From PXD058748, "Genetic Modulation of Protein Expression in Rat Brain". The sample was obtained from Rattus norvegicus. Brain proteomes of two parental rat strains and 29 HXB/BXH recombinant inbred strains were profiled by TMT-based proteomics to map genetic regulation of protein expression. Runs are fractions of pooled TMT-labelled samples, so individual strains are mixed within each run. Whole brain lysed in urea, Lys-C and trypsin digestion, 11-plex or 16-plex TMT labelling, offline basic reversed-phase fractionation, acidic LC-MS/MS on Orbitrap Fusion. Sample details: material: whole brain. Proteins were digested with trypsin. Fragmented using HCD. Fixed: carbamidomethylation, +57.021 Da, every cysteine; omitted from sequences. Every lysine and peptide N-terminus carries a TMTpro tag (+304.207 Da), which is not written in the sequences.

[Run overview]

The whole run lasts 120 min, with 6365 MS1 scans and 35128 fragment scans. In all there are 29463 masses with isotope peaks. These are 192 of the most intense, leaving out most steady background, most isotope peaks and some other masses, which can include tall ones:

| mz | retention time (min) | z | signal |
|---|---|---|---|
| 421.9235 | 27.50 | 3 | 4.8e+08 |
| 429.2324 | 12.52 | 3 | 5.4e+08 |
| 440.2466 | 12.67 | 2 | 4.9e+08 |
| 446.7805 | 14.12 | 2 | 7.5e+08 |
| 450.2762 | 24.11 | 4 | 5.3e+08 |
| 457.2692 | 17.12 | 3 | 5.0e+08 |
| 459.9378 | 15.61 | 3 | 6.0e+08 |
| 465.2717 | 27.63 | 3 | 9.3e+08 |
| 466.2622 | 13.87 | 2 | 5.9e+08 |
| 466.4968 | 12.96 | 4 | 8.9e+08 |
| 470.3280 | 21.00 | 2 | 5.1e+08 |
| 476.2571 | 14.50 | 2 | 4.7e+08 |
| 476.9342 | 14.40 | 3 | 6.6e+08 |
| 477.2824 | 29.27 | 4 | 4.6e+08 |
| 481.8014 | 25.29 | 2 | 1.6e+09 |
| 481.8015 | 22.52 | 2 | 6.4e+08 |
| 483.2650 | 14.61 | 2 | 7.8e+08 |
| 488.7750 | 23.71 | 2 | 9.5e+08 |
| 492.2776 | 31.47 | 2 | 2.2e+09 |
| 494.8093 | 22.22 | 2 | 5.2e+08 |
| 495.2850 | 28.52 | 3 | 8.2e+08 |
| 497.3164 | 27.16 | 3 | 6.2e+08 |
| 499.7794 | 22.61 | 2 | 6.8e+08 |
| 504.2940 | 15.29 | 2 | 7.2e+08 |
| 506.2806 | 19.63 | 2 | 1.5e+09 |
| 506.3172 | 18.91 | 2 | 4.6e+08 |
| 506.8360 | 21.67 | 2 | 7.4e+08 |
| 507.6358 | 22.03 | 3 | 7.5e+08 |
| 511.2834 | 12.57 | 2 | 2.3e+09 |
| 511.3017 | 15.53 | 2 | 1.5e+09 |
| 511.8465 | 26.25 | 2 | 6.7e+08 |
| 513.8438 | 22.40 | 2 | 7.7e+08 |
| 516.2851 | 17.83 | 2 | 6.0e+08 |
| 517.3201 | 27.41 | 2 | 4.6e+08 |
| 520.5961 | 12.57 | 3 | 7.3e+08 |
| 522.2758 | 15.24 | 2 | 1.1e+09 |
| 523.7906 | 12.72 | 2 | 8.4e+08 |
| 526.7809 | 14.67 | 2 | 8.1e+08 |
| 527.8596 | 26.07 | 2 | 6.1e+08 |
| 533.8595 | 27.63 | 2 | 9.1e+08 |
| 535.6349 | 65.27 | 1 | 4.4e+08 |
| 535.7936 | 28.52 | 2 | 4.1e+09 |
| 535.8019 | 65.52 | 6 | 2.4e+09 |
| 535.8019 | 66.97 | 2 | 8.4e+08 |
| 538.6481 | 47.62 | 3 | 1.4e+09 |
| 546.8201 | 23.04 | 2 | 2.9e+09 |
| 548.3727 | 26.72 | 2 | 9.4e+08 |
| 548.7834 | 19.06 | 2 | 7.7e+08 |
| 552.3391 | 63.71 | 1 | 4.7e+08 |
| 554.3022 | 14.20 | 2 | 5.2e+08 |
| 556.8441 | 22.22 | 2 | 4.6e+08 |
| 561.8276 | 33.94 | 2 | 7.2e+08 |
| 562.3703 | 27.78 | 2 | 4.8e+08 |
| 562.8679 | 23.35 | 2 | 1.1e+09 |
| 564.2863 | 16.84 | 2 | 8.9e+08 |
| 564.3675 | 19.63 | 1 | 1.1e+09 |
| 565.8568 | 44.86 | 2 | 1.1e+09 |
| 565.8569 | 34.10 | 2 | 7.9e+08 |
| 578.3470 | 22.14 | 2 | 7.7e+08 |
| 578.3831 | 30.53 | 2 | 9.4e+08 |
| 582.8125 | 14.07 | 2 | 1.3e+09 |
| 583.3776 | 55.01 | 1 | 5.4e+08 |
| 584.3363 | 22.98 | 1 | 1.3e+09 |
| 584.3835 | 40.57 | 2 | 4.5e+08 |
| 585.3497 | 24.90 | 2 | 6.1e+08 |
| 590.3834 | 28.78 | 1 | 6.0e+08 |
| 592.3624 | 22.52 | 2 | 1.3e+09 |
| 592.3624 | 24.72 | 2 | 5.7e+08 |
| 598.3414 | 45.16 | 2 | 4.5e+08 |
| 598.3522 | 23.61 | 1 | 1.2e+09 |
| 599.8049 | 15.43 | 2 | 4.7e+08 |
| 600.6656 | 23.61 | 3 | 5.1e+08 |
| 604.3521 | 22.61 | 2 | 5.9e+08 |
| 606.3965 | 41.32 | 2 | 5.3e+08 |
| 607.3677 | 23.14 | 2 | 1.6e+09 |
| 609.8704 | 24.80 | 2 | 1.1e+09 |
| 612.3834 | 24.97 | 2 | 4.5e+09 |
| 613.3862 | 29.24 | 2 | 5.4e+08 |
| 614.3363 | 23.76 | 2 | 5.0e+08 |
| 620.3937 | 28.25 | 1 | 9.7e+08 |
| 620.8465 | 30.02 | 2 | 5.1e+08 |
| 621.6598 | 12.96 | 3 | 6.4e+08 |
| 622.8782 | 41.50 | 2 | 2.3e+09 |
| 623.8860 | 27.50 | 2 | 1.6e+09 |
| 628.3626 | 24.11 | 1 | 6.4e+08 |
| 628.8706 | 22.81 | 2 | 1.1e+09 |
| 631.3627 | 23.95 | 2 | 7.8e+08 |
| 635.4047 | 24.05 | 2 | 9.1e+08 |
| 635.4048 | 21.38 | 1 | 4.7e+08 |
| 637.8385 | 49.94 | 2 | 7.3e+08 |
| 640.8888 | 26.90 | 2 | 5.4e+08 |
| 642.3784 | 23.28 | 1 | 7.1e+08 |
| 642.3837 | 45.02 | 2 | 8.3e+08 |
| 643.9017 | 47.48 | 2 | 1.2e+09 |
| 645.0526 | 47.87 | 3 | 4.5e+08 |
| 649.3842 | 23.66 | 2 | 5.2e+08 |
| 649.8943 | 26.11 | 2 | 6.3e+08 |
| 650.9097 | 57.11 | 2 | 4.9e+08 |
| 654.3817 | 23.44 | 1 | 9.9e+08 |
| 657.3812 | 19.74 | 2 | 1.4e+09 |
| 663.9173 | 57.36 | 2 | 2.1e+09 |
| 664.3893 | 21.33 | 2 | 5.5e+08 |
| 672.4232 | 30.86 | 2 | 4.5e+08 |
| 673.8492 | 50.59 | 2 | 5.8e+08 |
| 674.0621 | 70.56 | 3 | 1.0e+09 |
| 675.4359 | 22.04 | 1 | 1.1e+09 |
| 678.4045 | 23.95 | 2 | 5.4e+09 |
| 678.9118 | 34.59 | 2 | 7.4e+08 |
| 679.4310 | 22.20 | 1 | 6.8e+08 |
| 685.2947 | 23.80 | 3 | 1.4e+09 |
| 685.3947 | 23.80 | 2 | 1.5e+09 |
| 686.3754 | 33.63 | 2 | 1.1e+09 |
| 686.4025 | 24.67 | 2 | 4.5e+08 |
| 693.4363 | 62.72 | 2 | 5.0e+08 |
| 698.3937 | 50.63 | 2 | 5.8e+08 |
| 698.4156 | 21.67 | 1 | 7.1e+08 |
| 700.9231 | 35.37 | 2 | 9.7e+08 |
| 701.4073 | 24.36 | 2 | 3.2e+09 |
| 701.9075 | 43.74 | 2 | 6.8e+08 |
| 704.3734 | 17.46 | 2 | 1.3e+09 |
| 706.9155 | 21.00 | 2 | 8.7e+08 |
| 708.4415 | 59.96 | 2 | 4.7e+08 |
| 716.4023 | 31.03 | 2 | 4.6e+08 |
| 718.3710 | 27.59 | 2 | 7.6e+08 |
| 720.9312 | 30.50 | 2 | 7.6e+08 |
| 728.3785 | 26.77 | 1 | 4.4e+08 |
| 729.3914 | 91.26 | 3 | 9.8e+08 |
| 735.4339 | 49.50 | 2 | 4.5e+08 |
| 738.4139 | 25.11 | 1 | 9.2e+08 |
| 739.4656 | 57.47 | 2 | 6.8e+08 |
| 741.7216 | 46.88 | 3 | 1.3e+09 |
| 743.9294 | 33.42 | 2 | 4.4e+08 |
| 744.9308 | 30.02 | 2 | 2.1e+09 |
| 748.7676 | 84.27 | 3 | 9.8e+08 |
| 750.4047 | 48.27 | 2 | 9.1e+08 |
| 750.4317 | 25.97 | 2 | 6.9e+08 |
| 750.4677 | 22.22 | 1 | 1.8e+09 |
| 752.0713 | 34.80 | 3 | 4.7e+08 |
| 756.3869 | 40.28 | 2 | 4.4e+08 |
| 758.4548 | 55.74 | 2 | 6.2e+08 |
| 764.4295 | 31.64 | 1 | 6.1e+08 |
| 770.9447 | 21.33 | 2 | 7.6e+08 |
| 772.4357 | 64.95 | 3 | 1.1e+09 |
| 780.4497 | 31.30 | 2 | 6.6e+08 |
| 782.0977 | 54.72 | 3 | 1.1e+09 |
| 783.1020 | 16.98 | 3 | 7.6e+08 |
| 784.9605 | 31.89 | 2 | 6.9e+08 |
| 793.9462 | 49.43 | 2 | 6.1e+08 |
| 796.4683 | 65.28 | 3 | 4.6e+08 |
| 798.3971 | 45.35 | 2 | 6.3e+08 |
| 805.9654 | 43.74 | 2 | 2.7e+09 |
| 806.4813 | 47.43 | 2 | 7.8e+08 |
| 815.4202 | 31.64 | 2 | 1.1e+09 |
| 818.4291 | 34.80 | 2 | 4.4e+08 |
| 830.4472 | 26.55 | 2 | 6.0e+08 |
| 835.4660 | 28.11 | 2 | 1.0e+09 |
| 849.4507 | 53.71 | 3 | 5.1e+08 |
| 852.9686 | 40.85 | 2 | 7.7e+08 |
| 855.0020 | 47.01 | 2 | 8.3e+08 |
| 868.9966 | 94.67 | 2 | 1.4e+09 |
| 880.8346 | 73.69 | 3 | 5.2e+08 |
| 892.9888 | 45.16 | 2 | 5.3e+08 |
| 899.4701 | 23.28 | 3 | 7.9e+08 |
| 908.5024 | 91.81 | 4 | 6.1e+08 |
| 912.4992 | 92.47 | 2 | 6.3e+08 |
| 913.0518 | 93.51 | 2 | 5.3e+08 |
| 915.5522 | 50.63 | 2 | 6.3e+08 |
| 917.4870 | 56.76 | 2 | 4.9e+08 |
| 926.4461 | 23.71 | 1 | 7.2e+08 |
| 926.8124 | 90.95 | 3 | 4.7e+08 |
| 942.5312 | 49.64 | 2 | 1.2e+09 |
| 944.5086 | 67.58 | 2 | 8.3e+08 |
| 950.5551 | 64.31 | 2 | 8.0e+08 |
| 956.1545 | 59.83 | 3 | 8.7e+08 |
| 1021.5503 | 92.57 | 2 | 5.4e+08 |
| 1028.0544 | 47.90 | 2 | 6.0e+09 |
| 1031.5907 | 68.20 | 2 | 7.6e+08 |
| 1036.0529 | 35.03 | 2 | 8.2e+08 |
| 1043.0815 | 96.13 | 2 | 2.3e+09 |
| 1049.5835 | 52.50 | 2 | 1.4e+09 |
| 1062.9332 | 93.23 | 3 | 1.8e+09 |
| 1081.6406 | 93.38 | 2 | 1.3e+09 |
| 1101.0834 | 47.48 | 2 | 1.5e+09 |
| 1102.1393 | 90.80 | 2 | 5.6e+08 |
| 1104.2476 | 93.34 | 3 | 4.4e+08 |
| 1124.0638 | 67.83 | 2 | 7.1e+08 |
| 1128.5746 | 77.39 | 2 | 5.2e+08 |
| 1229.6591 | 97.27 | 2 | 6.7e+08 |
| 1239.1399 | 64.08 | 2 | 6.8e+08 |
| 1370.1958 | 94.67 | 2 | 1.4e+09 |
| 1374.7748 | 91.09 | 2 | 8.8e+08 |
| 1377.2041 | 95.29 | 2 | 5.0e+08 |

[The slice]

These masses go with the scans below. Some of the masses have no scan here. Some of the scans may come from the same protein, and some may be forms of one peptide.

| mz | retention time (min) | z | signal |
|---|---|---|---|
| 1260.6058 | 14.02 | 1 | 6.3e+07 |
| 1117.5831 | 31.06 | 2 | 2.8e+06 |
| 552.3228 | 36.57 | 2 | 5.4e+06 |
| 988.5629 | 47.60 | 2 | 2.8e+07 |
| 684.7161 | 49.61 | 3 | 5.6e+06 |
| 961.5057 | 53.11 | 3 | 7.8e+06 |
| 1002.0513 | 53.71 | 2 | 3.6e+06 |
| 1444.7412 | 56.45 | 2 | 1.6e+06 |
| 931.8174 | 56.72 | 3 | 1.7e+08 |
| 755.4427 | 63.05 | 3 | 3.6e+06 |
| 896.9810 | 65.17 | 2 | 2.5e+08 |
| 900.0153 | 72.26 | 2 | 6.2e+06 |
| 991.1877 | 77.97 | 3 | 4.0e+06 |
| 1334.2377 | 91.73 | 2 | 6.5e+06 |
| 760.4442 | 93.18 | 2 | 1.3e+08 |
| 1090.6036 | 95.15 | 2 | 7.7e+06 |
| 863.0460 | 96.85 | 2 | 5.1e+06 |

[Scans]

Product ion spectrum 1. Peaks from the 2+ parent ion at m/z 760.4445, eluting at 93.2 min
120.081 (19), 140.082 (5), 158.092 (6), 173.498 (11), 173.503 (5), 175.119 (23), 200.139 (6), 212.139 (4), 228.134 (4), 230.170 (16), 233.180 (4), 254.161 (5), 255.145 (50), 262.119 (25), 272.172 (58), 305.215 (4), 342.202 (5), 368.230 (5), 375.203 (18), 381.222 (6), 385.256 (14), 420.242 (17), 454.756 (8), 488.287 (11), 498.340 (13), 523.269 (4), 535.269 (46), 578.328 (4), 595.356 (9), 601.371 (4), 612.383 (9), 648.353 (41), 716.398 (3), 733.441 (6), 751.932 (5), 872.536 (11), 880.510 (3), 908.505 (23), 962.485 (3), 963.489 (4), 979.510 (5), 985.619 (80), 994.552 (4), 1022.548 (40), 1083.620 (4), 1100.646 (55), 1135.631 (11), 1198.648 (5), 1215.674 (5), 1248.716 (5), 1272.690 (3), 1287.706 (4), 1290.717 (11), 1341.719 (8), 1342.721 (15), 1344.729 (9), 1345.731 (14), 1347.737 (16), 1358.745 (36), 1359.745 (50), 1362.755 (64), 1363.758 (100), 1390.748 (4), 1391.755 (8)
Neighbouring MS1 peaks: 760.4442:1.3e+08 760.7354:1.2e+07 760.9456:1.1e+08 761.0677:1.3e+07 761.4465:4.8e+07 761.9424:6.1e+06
Ranked matches:
* DDLIFNIIPR - high
Fragment assignments: y8 985.619 | y2 272.172 | y9 1100.646 | y2-17 255.145 | b2 535.269 | b3 648.353 | b6 1022.548 | int FN 262.119 | y1 175.119 | b5 908.505 | imm. F 120.081 | int IFN 375.203 | b1 420.242 | y3 385.256 | y4 498.340 | int LIFN 488.287 | y7 872.536 | b7 1135.631 | y5 612.383 | y5-17 595.356 | y1-17 158.092 | int NI-28 200.139 | y3-17 368.230 | y2-18 254.161 | int DLI 342.202 | b8 1248.716 | prec-17^2+ 751.932 | y9-17 1083.620 | a6 994.552 | int NI 228.134 | whole tag 305.215 | a5 880.510

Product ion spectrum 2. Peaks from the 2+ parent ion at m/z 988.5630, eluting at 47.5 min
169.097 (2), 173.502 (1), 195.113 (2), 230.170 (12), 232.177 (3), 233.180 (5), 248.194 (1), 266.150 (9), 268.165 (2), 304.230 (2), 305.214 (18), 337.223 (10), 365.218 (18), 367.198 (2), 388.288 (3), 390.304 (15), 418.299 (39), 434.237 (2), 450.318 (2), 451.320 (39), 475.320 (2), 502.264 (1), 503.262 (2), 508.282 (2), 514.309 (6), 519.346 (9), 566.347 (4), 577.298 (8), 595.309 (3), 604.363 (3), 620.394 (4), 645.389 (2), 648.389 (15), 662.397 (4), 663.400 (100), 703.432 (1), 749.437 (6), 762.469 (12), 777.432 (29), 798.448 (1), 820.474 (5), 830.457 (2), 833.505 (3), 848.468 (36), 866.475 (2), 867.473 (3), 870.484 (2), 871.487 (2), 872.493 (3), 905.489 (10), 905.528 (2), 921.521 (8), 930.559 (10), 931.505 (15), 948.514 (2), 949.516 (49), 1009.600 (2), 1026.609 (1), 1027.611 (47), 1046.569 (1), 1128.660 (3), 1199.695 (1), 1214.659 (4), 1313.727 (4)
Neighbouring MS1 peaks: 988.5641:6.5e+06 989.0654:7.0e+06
Ranked matches:
* ITEEATPPAVPDK - high
Fragment assignments: y3 663.400 | b6 949.516 | y7 1027.611 | b1 418.299 | y1 451.320 | b5 848.468 | b4 777.432 | whole tag 305.214 | int PPAV 365.218 | b6-18 931.505 | b3 648.389 | a1 390.304 | y4 762.469 | y6 930.559 | b2 519.346 | int PPA 266.150 | int PPAVPD 577.298 | a6 921.521 | y7^2+ 514.309 | a4 749.437 | a5 820.474 | a3 620.394 | b10 1313.727 | y2 566.347 | b9 1214.659 | y5 833.505 | y8 1128.660 | int PAV 268.165 | int ATPP 367.198 | y7-18 1009.600 | int PP 195.113 | int PA 169.097 | y3-18 645.389 | b5-18 830.457 | b7 1046.569 | y9 1199.695

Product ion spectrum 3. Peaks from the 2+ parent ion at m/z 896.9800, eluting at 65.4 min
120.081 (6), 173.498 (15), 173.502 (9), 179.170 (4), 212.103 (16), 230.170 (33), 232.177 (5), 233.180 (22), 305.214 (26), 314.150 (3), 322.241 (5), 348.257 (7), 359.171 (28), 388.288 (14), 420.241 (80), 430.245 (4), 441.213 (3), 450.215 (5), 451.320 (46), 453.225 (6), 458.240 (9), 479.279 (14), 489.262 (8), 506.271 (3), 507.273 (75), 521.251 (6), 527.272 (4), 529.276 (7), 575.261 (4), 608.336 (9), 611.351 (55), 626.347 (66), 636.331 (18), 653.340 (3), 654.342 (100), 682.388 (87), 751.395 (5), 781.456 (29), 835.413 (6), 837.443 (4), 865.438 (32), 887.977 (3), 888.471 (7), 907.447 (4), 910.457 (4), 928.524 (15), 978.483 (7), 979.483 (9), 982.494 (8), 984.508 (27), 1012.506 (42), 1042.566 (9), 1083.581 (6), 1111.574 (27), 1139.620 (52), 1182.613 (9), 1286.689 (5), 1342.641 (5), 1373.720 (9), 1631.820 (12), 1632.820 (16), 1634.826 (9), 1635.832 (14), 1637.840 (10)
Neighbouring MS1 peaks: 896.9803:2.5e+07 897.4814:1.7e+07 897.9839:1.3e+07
Ranked matches:
* DSFPNFVACK - high
Fragment assignments: b3 654.342 | y3 682.388 | b1 420.241 | b2 507.273 | a3 626.347 | y2 611.351 | y7 1139.620 | y1 451.320 | b6 1012.506 | b5 865.438 | y4 781.456 | int FPN 359.171 | a6 984.508 | b7 1111.574 | whole tag 305.214 | b3-18 636.331 | int PN 212.103 | y5 928.524 | a2 479.279 | b8 1182.613 | y6 1042.566 | y9 1373.720 | int PNFV 458.240 | b2-18 489.262 | prec-17^2+ 888.471 | int PNFVA 529.276 | imm. F 120.081 | a7 1083.581 | y8 1286.689 | b4 751.395 | b9 1342.641 | a5 837.443 | prec-18^2+ 887.977

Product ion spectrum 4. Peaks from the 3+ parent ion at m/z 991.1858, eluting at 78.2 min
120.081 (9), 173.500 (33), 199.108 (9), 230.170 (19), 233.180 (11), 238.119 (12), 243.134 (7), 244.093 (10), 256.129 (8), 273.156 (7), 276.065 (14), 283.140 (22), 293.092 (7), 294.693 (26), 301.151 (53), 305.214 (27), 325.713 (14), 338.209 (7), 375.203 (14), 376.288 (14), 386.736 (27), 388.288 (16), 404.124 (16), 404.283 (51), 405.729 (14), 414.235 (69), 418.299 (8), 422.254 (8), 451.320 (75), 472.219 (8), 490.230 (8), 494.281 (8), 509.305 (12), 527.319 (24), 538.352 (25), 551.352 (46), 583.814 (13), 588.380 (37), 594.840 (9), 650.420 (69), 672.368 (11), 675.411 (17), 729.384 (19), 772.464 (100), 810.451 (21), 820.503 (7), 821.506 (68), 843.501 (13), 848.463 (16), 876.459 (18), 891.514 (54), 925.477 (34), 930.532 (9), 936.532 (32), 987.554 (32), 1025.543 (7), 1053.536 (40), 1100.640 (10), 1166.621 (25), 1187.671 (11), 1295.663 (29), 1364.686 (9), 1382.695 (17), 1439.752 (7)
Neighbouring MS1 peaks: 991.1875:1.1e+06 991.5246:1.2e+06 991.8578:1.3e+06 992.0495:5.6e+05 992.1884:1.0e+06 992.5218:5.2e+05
Ranked matches:
* VFVCDQLESPTGFSLGSAPSHK - high
Fragment assignments: y4 772.464 | y1 451.320 | b3 650.420 | b1 404.283 | b2 551.352 | b6 1053.536 | y2 588.380 | b5 925.477 | y7 987.554 | b8 1295.663 | whole tag 305.214 | y4^2+ 386.736 | y2^2+ 294.693 | b7 1166.621 | b4 810.451 | b9 1382.695 | y3 675.411 | int CDQ 404.124 | a1 376.288 | int CD 276.065 | y5 843.501 | int PTG-18 238.119 | y9 1187.671 | y8 1100.640 | int DQ 244.093 | imm. F 120.081 | b9-18 1364.686 | int PT 199.108 | y6 930.532 | y7^2+ 494.281 | int PTG 256.129 | y5^2+ 422.254 | int PTGFS 490.230 | y3^2+ 338.209 | int LE 243.134 | a6 1025.543

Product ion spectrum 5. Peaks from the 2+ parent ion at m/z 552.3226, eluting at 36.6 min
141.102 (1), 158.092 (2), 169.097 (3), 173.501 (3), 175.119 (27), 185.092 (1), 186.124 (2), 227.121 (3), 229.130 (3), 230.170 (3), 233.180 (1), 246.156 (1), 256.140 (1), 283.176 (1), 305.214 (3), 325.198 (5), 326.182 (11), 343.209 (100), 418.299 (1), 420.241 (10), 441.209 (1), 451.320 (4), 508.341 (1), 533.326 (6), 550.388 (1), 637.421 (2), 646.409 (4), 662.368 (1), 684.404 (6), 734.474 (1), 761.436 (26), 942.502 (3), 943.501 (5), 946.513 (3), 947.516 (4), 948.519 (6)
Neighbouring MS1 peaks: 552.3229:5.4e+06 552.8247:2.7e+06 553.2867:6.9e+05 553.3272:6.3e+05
Ranked matches:
* DLLDPAR - fairly high
Fragment assignments: y3 343.209 | y1 175.119 | b4 761.436 | y3-17 326.182 | b1 420.241 | y6 684.404 | b2 533.326 | y3-18 325.198 | b3 646.409 | whole tag 305.214 | y2-17 229.130 | int PA 169.097 | y1-17 158.092 | int PA-28 141.102 | y4-17 441.209 | y2 246.156

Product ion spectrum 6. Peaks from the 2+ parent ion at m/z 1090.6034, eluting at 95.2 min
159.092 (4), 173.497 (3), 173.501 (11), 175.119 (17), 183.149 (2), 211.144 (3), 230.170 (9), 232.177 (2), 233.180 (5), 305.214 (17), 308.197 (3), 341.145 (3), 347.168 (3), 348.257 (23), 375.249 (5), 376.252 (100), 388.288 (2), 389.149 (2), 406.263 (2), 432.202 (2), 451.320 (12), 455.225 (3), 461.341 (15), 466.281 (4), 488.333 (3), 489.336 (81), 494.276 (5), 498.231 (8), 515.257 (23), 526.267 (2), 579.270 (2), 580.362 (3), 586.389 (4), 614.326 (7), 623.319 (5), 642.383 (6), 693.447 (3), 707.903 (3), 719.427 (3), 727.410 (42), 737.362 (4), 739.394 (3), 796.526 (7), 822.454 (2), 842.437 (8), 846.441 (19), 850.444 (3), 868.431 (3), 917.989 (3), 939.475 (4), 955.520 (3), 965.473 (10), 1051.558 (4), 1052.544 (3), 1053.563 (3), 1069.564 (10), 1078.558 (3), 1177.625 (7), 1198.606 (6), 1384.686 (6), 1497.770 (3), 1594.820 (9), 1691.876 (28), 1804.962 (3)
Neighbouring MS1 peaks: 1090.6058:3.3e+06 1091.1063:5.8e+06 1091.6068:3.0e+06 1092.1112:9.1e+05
Ranked matches:
* ALPPLWENLDLVPAGDR - high
Fragment assignments: b1 376.252 | b2 489.336 | y7 727.410 | y15 1691.876 | y5 515.257 | a1 348.257 | y15^2+ 846.441 | y1 175.119 | whole tag 305.214 | a2 461.341 | y10 1069.564 | y14 1594.820 | y8 842.437 | y5-17 498.231 | y6 614.326 | b5 796.526 | y12 1384.686 | y11 1198.606 | int PPLWE 623.319 | int PPLW 494.276 | int PPLWEN 737.362 | y10-18 1051.558 | imm. W 159.092 | b3 586.389 | int LPP 308.197 | y16 1804.962 | y9 955.520 | y13 1497.770 | y10-17 1052.544 | y3 347.168 | int LP 211.144 | int PAGD 341.145 | int LP-28 183.149 | int PLWE 526.267

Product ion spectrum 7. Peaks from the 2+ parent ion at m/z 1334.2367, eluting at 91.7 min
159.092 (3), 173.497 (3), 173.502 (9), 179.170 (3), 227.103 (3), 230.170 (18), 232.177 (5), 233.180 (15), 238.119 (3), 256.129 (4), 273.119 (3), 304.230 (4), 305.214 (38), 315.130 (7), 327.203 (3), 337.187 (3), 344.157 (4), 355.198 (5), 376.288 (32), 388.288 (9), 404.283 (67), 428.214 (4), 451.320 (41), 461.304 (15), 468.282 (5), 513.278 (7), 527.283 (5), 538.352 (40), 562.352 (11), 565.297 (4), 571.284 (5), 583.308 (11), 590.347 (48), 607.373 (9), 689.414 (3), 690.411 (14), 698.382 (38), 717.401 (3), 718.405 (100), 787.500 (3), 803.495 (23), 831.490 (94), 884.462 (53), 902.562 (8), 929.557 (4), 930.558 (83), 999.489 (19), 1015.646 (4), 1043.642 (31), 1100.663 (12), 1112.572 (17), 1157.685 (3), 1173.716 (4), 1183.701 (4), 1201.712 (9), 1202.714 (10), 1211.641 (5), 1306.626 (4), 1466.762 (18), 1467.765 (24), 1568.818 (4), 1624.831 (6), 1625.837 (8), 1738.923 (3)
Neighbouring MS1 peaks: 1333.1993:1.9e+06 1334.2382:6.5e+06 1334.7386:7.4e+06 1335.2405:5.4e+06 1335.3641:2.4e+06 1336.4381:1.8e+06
Ranked matches:
* VGEQIVIGTPGTVLDWCSK - high
Fragment assignments: b4 718.405 | b5 831.490 | b6 930.558 | b1 404.283 | y4 884.462 | b3 590.347 | y1 451.320 | y2 538.352 | whole tag 305.214 | y3 698.382 | a1 376.288 | b7 1043.642 | y10 isotope 1467.765 | a5 803.495 | y5 999.489 | y10 1466.762 | y6 1112.572 | b2 461.304 | a4 690.411 | b8 1100.663 | a3 562.352 | int PGTVLD 583.308 | b9 isotope 1202.714 | b9 1201.712 | a6 902.562 | y12 isotope 1625.837 | int GEQ 315.130 | y12 1624.831 | int PGTVL 468.282 | int PGTV 355.198 | y7 1211.641 | int GTP 256.129 | int GEQI 428.214 | a7 1015.646 | a9 1173.716 | b9-18 1183.701 | int GTP-18 238.119 | imm. W 159.092

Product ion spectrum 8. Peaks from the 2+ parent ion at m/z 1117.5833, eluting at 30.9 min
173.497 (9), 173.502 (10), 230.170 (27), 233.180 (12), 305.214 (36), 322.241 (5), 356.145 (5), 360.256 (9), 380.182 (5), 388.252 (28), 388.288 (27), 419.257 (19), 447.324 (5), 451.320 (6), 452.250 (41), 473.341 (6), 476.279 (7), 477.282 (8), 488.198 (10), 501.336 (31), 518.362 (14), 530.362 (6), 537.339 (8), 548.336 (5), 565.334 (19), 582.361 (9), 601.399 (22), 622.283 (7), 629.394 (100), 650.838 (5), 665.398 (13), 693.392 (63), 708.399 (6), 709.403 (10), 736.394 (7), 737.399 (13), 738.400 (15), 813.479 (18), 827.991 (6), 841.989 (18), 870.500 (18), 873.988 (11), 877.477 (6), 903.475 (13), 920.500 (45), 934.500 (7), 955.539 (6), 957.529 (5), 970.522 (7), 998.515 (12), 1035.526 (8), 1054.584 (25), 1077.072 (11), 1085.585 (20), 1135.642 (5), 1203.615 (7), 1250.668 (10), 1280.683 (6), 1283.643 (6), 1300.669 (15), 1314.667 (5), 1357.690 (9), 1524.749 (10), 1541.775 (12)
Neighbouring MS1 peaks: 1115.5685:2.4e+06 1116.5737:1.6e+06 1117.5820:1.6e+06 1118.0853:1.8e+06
Ranked matches:
* M[+15.9949]LQPSGPPADKPEEN - high
Fragment assignments: b3-64 629.394 | b3 693.392 | y5 920.500 | b1 452.250 | whole tag 305.214 | b2-64 501.336 | prec-64^2+ 1085.585 | b2 565.334 | b6-64 870.500 | b5-64 813.479 | y9 1300.669 | y5-17 903.475 | a3 665.398 | y12 1541.775 | b11^2+ 873.988 | y4 488.198 | y12-17 1524.749 | b10-64 1250.668 | y10 1357.690 | a2 537.339 | y6 1035.526 | b6 934.500 | y8 1203.615 | b5 877.477 | y9-17 1283.643 | b10 1314.667 | y9^2+ 650.838 | b9-64 1135.642 | int PEE 356.145

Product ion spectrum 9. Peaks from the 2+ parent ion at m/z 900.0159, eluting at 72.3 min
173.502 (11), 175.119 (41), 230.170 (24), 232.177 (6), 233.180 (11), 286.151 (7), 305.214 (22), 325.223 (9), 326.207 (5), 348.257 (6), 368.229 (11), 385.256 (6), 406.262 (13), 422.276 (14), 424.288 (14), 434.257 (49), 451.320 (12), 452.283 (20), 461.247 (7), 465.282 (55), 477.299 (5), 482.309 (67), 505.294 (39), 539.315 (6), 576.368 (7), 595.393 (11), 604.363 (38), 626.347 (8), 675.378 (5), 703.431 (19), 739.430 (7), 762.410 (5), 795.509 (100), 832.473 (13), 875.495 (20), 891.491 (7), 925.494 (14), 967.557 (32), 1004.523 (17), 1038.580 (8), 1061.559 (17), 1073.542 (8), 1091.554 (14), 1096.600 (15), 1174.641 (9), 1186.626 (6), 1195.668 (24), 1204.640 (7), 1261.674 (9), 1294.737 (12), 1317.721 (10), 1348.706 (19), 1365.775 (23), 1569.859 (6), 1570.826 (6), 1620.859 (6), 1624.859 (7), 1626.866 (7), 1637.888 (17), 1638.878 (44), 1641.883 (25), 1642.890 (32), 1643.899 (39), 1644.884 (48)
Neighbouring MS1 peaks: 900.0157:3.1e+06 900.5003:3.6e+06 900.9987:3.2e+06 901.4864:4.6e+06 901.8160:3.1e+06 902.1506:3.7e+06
Ranked matches:
* EAVVEGDSILPPLR - high
Fragment assignments: y7 795.509 | y4 482.309 | y4-17 465.282 | b1 434.257 | y1 175.119 | b2 505.294 | b3 604.363 | y9 967.557 | y11 1195.668 | y13 1365.775 | whole tag 305.214 | b4 703.431 | b7 1004.523 | y10 1096.600 | b8 1091.554 | a1 406.262 | b5 832.473 | y12 1294.737 | y3-17 368.229 | y5 595.393 | b10 1317.721 | b8-18 1073.542 | a3 576.368 | b9 1204.640 | b9-18 1186.626 | y3 385.256 | a2 477.299

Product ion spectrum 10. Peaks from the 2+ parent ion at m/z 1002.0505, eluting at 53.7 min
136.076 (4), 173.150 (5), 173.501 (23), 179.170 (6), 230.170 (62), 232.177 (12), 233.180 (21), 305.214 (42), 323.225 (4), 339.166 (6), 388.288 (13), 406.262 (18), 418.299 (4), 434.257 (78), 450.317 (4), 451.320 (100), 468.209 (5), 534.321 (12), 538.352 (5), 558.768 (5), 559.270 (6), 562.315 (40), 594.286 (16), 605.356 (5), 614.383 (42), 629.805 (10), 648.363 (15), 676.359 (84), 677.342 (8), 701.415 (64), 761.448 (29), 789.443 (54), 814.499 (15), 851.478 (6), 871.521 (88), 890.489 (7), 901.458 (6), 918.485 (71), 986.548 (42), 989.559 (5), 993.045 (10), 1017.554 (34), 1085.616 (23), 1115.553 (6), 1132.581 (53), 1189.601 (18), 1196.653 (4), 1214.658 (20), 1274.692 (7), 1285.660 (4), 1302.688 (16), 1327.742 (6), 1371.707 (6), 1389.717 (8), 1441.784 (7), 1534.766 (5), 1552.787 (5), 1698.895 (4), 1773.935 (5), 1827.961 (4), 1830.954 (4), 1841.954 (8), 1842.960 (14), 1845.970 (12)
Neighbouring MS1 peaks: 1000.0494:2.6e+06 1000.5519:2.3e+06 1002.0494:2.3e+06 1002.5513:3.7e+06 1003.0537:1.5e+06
Ranked matches:
* EQNIEVDGLSYK - high
Fragment assignments: y1 451.320 | y5 871.521 | b3 676.359 | b1 434.257 | b5 918.485 | y3 701.415 | b4 789.443 | b7 1132.581 | whole tag 305.214 | y2 614.383 | y6 986.548 | b2 562.315 | b6 1017.554 | a4 761.448 | y7 1085.616 | y8 1214.658 | b8 1189.601 | a1 406.262 | b9 1302.688 | a3 648.363 | y4 814.499 | a2 534.321 | prec-18^2+ 993.045 | b10 1389.717 | y10 1441.784 | a5 890.489 | a9 1274.692 | b10-18 1371.707 | y9 1327.742 | b7-17 1115.553 | b5-17 901.458 | a6 989.559 | b11 1552.787 | b11-18 1534.766 | y8-18 1196.653 | b9-17 1285.660 | imm. Y 136.076

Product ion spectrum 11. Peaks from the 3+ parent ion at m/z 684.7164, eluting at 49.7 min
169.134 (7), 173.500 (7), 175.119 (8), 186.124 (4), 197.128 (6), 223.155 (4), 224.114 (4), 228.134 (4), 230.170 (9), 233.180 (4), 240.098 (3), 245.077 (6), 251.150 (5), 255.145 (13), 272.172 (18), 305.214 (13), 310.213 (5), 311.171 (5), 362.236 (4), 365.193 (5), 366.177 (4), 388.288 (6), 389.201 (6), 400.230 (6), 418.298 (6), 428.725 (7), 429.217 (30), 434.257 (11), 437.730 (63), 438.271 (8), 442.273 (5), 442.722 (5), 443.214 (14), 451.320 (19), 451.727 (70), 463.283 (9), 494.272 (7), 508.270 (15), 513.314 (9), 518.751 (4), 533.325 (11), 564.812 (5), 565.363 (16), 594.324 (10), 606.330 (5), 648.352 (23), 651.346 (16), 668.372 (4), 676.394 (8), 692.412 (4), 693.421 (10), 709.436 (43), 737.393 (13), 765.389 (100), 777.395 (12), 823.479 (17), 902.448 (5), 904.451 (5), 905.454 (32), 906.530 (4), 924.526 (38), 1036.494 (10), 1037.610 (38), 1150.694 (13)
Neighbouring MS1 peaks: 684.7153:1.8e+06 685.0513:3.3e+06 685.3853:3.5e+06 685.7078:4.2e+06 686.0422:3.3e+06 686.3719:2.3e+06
Ranked matches:
* GTMGNHLLTNPVLQPR - high
Fragment assignments: b5 765.389 | b6^2+ 451.727 | y6 709.436 | y8 924.526 | y9 1037.610 | y2 272.172 | y7 823.479 | b4 651.346 | b7^2+ 508.270 | b6-17^2+ 443.214 | y10 1150.694 | y2-17 255.145 | whole tag 305.214 | a5 737.393 | b3 594.324 | b2 463.283 | y4 513.314 | int PVLQ 438.271 | y1 175.119 | int PV-28 169.134 | int PV 197.128 | y3 400.230 | int HL 251.150 | b6-18^2+ 442.722 | int PVL 310.213 | b6 902.448 | b9-18^2+ 606.330 | b8^2+ 564.812 | int NHL 365.193 | int NPV 311.171 | int HL-28 223.155 | y6-17 692.412 | b1 362.236
Looks chimeric with: EVDEQMLNVQNK (3+, m/z 685.71): y1 451.320 | b2 533.325 | y2 565.363 | b3 648.352 | y3 693.421 | b4 777.395 | b5 905.454 | y5 906.530 | b6 1036.494

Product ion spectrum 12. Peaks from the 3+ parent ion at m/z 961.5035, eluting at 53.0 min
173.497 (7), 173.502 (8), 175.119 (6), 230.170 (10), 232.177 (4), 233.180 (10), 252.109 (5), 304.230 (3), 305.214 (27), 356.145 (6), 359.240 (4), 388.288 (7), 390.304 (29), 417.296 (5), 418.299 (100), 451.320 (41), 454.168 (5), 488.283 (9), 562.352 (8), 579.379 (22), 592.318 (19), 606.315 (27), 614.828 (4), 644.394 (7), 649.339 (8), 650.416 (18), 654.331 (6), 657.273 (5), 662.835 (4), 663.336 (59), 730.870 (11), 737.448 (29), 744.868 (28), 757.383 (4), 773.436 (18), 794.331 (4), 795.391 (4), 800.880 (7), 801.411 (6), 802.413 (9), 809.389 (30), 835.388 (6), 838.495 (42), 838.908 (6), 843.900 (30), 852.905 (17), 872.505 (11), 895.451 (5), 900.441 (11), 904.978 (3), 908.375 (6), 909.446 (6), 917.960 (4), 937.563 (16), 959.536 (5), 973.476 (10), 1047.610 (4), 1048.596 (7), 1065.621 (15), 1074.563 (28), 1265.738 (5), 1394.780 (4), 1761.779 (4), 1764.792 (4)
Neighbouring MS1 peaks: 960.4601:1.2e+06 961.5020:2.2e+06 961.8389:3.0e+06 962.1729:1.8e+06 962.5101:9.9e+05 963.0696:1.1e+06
Ranked matches:
* IPEEVSDHNYESIQVTSAQK - high
Fragment assignments: b1 418.299 | b9^2+ 663.336 | y5 838.495 | y1 451.320 | b11^2+ 809.389 | b12-18^2+ 843.900 | a1 390.304 | y4 737.448 | b7 1074.563 | b10^2+ 744.868 | b8^2+ 606.315 | whole tag 305.214 | y2 579.379 | b4 773.436 | y3 650.416 | b12^2+ 852.905 | y6 937.563 | y7 1065.621 | b13-18^2+ 900.441 | b5 872.505 | b14^2+ 973.476 | y2-17 562.352 | y7-17 1048.596 | b3 644.394 | b11-17^2+ 800.880 | b9-18^2+ 654.331 | int PEE 356.145 | b13^2+ 909.446 | int PEEVSD 657.273 | int HN 252.109 | y9 1265.738 | b6 959.536 | int SDHN 454.168 | y10 1394.780 | y7-18 1047.610 | y13^2+ 904.978

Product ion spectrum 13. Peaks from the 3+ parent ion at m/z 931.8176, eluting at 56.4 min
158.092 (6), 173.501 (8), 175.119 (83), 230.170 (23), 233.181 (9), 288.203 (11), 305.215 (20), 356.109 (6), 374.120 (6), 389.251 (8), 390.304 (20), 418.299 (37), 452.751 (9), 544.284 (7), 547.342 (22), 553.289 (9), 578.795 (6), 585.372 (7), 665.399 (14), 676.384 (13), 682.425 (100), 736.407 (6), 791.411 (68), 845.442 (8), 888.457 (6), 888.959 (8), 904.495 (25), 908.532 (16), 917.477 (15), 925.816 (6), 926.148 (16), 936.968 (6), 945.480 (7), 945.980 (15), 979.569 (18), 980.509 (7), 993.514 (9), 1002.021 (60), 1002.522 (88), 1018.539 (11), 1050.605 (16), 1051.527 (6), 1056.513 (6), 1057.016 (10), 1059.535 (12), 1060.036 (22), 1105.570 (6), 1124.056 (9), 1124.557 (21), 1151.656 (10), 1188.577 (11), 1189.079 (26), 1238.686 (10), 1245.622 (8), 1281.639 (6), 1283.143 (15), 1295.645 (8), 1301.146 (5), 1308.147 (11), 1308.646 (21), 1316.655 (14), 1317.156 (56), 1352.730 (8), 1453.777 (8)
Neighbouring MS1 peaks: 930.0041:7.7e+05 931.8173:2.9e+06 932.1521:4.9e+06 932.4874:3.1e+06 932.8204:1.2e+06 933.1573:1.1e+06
Ranked matches:
* LEEDINSSMTNSTAASRPPVTLR - high
Fragment assignments: y6 682.425 | y19^2+ isotope 1002.522 | y1 175.119 | b4 791.411 | y19^2+ 1002.021 | b1 418.299 | y22^2+ isotope 1189.079 | b5 904.495 | y20^2+ isotope 1060.036 | b2 547.342 | y21^2+ isotope 1124.557 | a1 390.304 | whole tag 305.215 | y9-17 979.569 | prec-17^3+ 926.148 | y8-17 908.532 | y10-17 1050.605 | y18^2+ isotope 945.980 | y6-17 665.399 | b3 676.384 | y20^2+ 1059.535 | y22^2+ 1188.577 | b6 1018.539 | y2 288.203 | y11-17 1151.656 | b17^2+ isotope 1057.016 | y12-17 1238.686 | y19-17^2+ 993.514 | y21^2+ 1124.056 | y3 389.251 | y17^2+ isotope 888.959 | y14-17 1453.777 | y13-17 1352.730 | y18^2+ 945.480 | y5 585.372 | y17^2+ 888.457 | b17^2+ 1056.513 | int EED-18 356.109 | b7 1105.570 | prec-18^3+ 925.816 | int EED 374.120 | y1-17 158.092 | y18-17^2+ 936.968

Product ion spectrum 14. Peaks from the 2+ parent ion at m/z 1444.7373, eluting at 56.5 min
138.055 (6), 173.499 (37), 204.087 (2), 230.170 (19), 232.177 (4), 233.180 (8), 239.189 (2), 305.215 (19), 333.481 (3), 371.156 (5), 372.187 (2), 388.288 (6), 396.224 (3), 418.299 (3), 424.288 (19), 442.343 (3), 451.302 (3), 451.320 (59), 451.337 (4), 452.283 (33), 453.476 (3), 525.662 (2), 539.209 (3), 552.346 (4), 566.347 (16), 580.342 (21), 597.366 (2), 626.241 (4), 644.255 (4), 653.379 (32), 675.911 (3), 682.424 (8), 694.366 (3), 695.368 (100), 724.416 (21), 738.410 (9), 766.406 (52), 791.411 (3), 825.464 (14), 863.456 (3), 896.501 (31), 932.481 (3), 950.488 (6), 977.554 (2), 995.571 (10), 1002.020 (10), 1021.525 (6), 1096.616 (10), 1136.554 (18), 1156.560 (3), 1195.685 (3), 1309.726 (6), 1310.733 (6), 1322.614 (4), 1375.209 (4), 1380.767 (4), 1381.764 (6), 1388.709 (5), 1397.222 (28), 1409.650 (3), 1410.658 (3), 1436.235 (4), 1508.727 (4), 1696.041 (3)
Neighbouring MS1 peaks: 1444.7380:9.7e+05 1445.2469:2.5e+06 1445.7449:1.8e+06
Ranked matches:
* FQDAPSADGESVAGGVTVATASDK - high
Fragment assignments: b3 695.368 | y1 451.320 | b4 766.406 | b1 452.283 | y3 653.379 | y6 896.501 | y4 724.416 | b2 580.342 | a1 424.288 | whole tag 305.215 | b8 1136.554 | y2 566.347 | y5 825.464 | y8 1096.616 | y7 995.571 | a4 738.410 | b6 950.488 | y11 isotope 1310.733 | y11 1309.726 | b7 1021.525 | y12 isotope 1381.764 | int DAPS 371.156 | b10 1322.614 | y12 1380.767 | a2 552.346 | b12 1508.727 | prec-17^2+ 1436.235 | b5 863.456 | b11 isotope 1410.658 | b6-18 932.481 | y9 1195.685 | b11 1409.650 | y7-18 977.554

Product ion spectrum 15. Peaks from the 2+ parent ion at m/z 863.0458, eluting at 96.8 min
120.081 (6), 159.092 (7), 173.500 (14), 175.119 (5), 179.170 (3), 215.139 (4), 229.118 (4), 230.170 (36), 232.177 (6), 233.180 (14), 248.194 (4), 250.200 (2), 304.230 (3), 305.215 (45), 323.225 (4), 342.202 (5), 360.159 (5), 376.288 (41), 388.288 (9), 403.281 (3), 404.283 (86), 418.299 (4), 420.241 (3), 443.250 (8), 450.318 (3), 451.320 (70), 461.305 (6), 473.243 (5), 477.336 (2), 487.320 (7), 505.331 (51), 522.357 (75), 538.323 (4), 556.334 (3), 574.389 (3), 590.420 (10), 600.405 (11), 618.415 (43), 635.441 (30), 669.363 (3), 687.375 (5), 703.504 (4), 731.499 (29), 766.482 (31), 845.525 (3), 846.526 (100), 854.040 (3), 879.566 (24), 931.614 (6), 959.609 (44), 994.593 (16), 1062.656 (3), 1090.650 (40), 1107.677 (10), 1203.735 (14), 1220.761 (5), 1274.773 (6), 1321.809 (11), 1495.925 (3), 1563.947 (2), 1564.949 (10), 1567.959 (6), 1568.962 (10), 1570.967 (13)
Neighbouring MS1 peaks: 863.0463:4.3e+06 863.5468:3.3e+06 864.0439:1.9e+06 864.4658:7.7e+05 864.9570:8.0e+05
Ranked matches:
* VTLLDIMIAK - high
Fragment assignments: b5 846.526 | b1 404.283 | y2 522.357 | y1 451.320 | b2 505.331 | whole tag 305.215 | b6 959.609 | b3 618.415 | a1 376.288 | b7 1090.650 | y4 766.482 | y3 635.441 | b4 731.499 | y5 879.566 | y6 994.593 | b8 1203.735 | b3-18 600.405 | y9 1321.809 | y7 1107.677 | a3 590.420 | int TLLD 443.250 | b2-18 487.320 | a6 931.614 | b9 1274.773 | int LLD 342.202 | y8 1220.761 | int LDIM 473.243 | int DIM 360.159 | int LD 229.118 | a4 703.504 | int TL 215.139 | a7 1062.656 | prec-18^2+ 854.040 | a2 477.336

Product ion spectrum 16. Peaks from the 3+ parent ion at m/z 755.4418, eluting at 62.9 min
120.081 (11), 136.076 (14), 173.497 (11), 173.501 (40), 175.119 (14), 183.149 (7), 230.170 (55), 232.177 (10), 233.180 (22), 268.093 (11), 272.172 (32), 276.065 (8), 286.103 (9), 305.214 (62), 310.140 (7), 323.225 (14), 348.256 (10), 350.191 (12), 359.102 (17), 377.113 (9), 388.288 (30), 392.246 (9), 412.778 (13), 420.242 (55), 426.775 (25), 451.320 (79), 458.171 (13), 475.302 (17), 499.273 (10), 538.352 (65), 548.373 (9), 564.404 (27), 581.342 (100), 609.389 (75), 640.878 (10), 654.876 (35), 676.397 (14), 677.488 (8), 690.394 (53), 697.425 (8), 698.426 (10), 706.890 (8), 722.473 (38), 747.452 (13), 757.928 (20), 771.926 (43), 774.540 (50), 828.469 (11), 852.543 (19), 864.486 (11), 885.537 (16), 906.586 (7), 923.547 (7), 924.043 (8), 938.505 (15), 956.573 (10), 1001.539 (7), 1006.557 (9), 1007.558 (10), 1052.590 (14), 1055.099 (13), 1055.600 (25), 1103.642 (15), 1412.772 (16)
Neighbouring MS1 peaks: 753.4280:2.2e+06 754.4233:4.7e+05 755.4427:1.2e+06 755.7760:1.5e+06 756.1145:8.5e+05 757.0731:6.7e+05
Ranked matches:
* DKPPDFAYLASK - high
Fragment assignments: b5^2+ 581.342 | y1 451.320 | y3 609.389 | y2 538.352 | whole tag 305.214 | b1 420.242 | b7^2+ 690.394 | b8^2+ 771.926 | y4 722.473 | b6^2+ 654.876 | b2^2+ 426.775 | b2 852.543 | b3^2+ 475.302 | y5 885.537 | y10 1412.772 | y7 1103.642 | imm. Y 136.076 | b9^2+ 828.469 | imm. F 120.081 | y6 956.573 | a1 392.246 | y10^2+ 706.890 | int PPD 310.140

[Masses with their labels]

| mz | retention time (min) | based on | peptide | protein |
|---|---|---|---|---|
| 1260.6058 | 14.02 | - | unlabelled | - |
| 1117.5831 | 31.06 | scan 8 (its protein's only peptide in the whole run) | M[+15.9949]LQPSGPPADKPEEN | Sf3b5 (rests on one peptide) |
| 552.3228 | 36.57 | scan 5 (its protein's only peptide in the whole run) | DLLDPAR | Maea (rests on one peptide) |
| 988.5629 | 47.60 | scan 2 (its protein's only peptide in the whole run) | ITEEATPPAVPDK | Nup214 (rests on one peptide) |
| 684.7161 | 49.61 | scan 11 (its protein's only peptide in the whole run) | GTMGNHLLTNPVLQPR | Adgrl1 (rests on one peptide) |
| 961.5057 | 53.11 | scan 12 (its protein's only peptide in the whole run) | IPEEVSDHNYESIQVTSAQK | Ech1 (rests on one peptide) |
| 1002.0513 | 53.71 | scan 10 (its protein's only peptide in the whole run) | EQNIEVDGLSYK | Dcc (rests on one peptide) |
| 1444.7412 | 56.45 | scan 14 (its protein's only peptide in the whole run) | FQDAPSADGESVAGGVTVATASDK | Cast (rests on one peptide) |
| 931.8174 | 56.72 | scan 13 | LEEDINSSMTNSTAASRPPVTLR | Pcbp1 |
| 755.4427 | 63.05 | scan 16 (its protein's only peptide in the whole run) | DKPPDFAYLASK | Mettl16 (rests on one peptide) |
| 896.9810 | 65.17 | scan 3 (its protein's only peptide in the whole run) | DSFPNFVACK | Ndufb7 (rests on one peptide) |
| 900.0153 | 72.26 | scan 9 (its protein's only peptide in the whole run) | EAVVEGDSILPPLR | Zgpat (rests on one peptide) |
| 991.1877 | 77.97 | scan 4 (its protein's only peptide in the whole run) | VFVCDQLESPTGFSLGSAPSHK | Clmn (rests on one peptide) |
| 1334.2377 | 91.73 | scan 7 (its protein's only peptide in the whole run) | VGEQIVIGTPGTVLDWCSK | Ddx19b (rests on one peptide) |
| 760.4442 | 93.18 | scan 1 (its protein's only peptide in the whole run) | DDLIFNIIPR | Tmem126a (rests on one peptide) |
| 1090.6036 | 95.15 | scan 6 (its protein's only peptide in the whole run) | ALPPLWENLDLVPAGDR | Ca5b (rests on one peptide) |
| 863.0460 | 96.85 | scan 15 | VTLLDIMIAK | Atxn10 |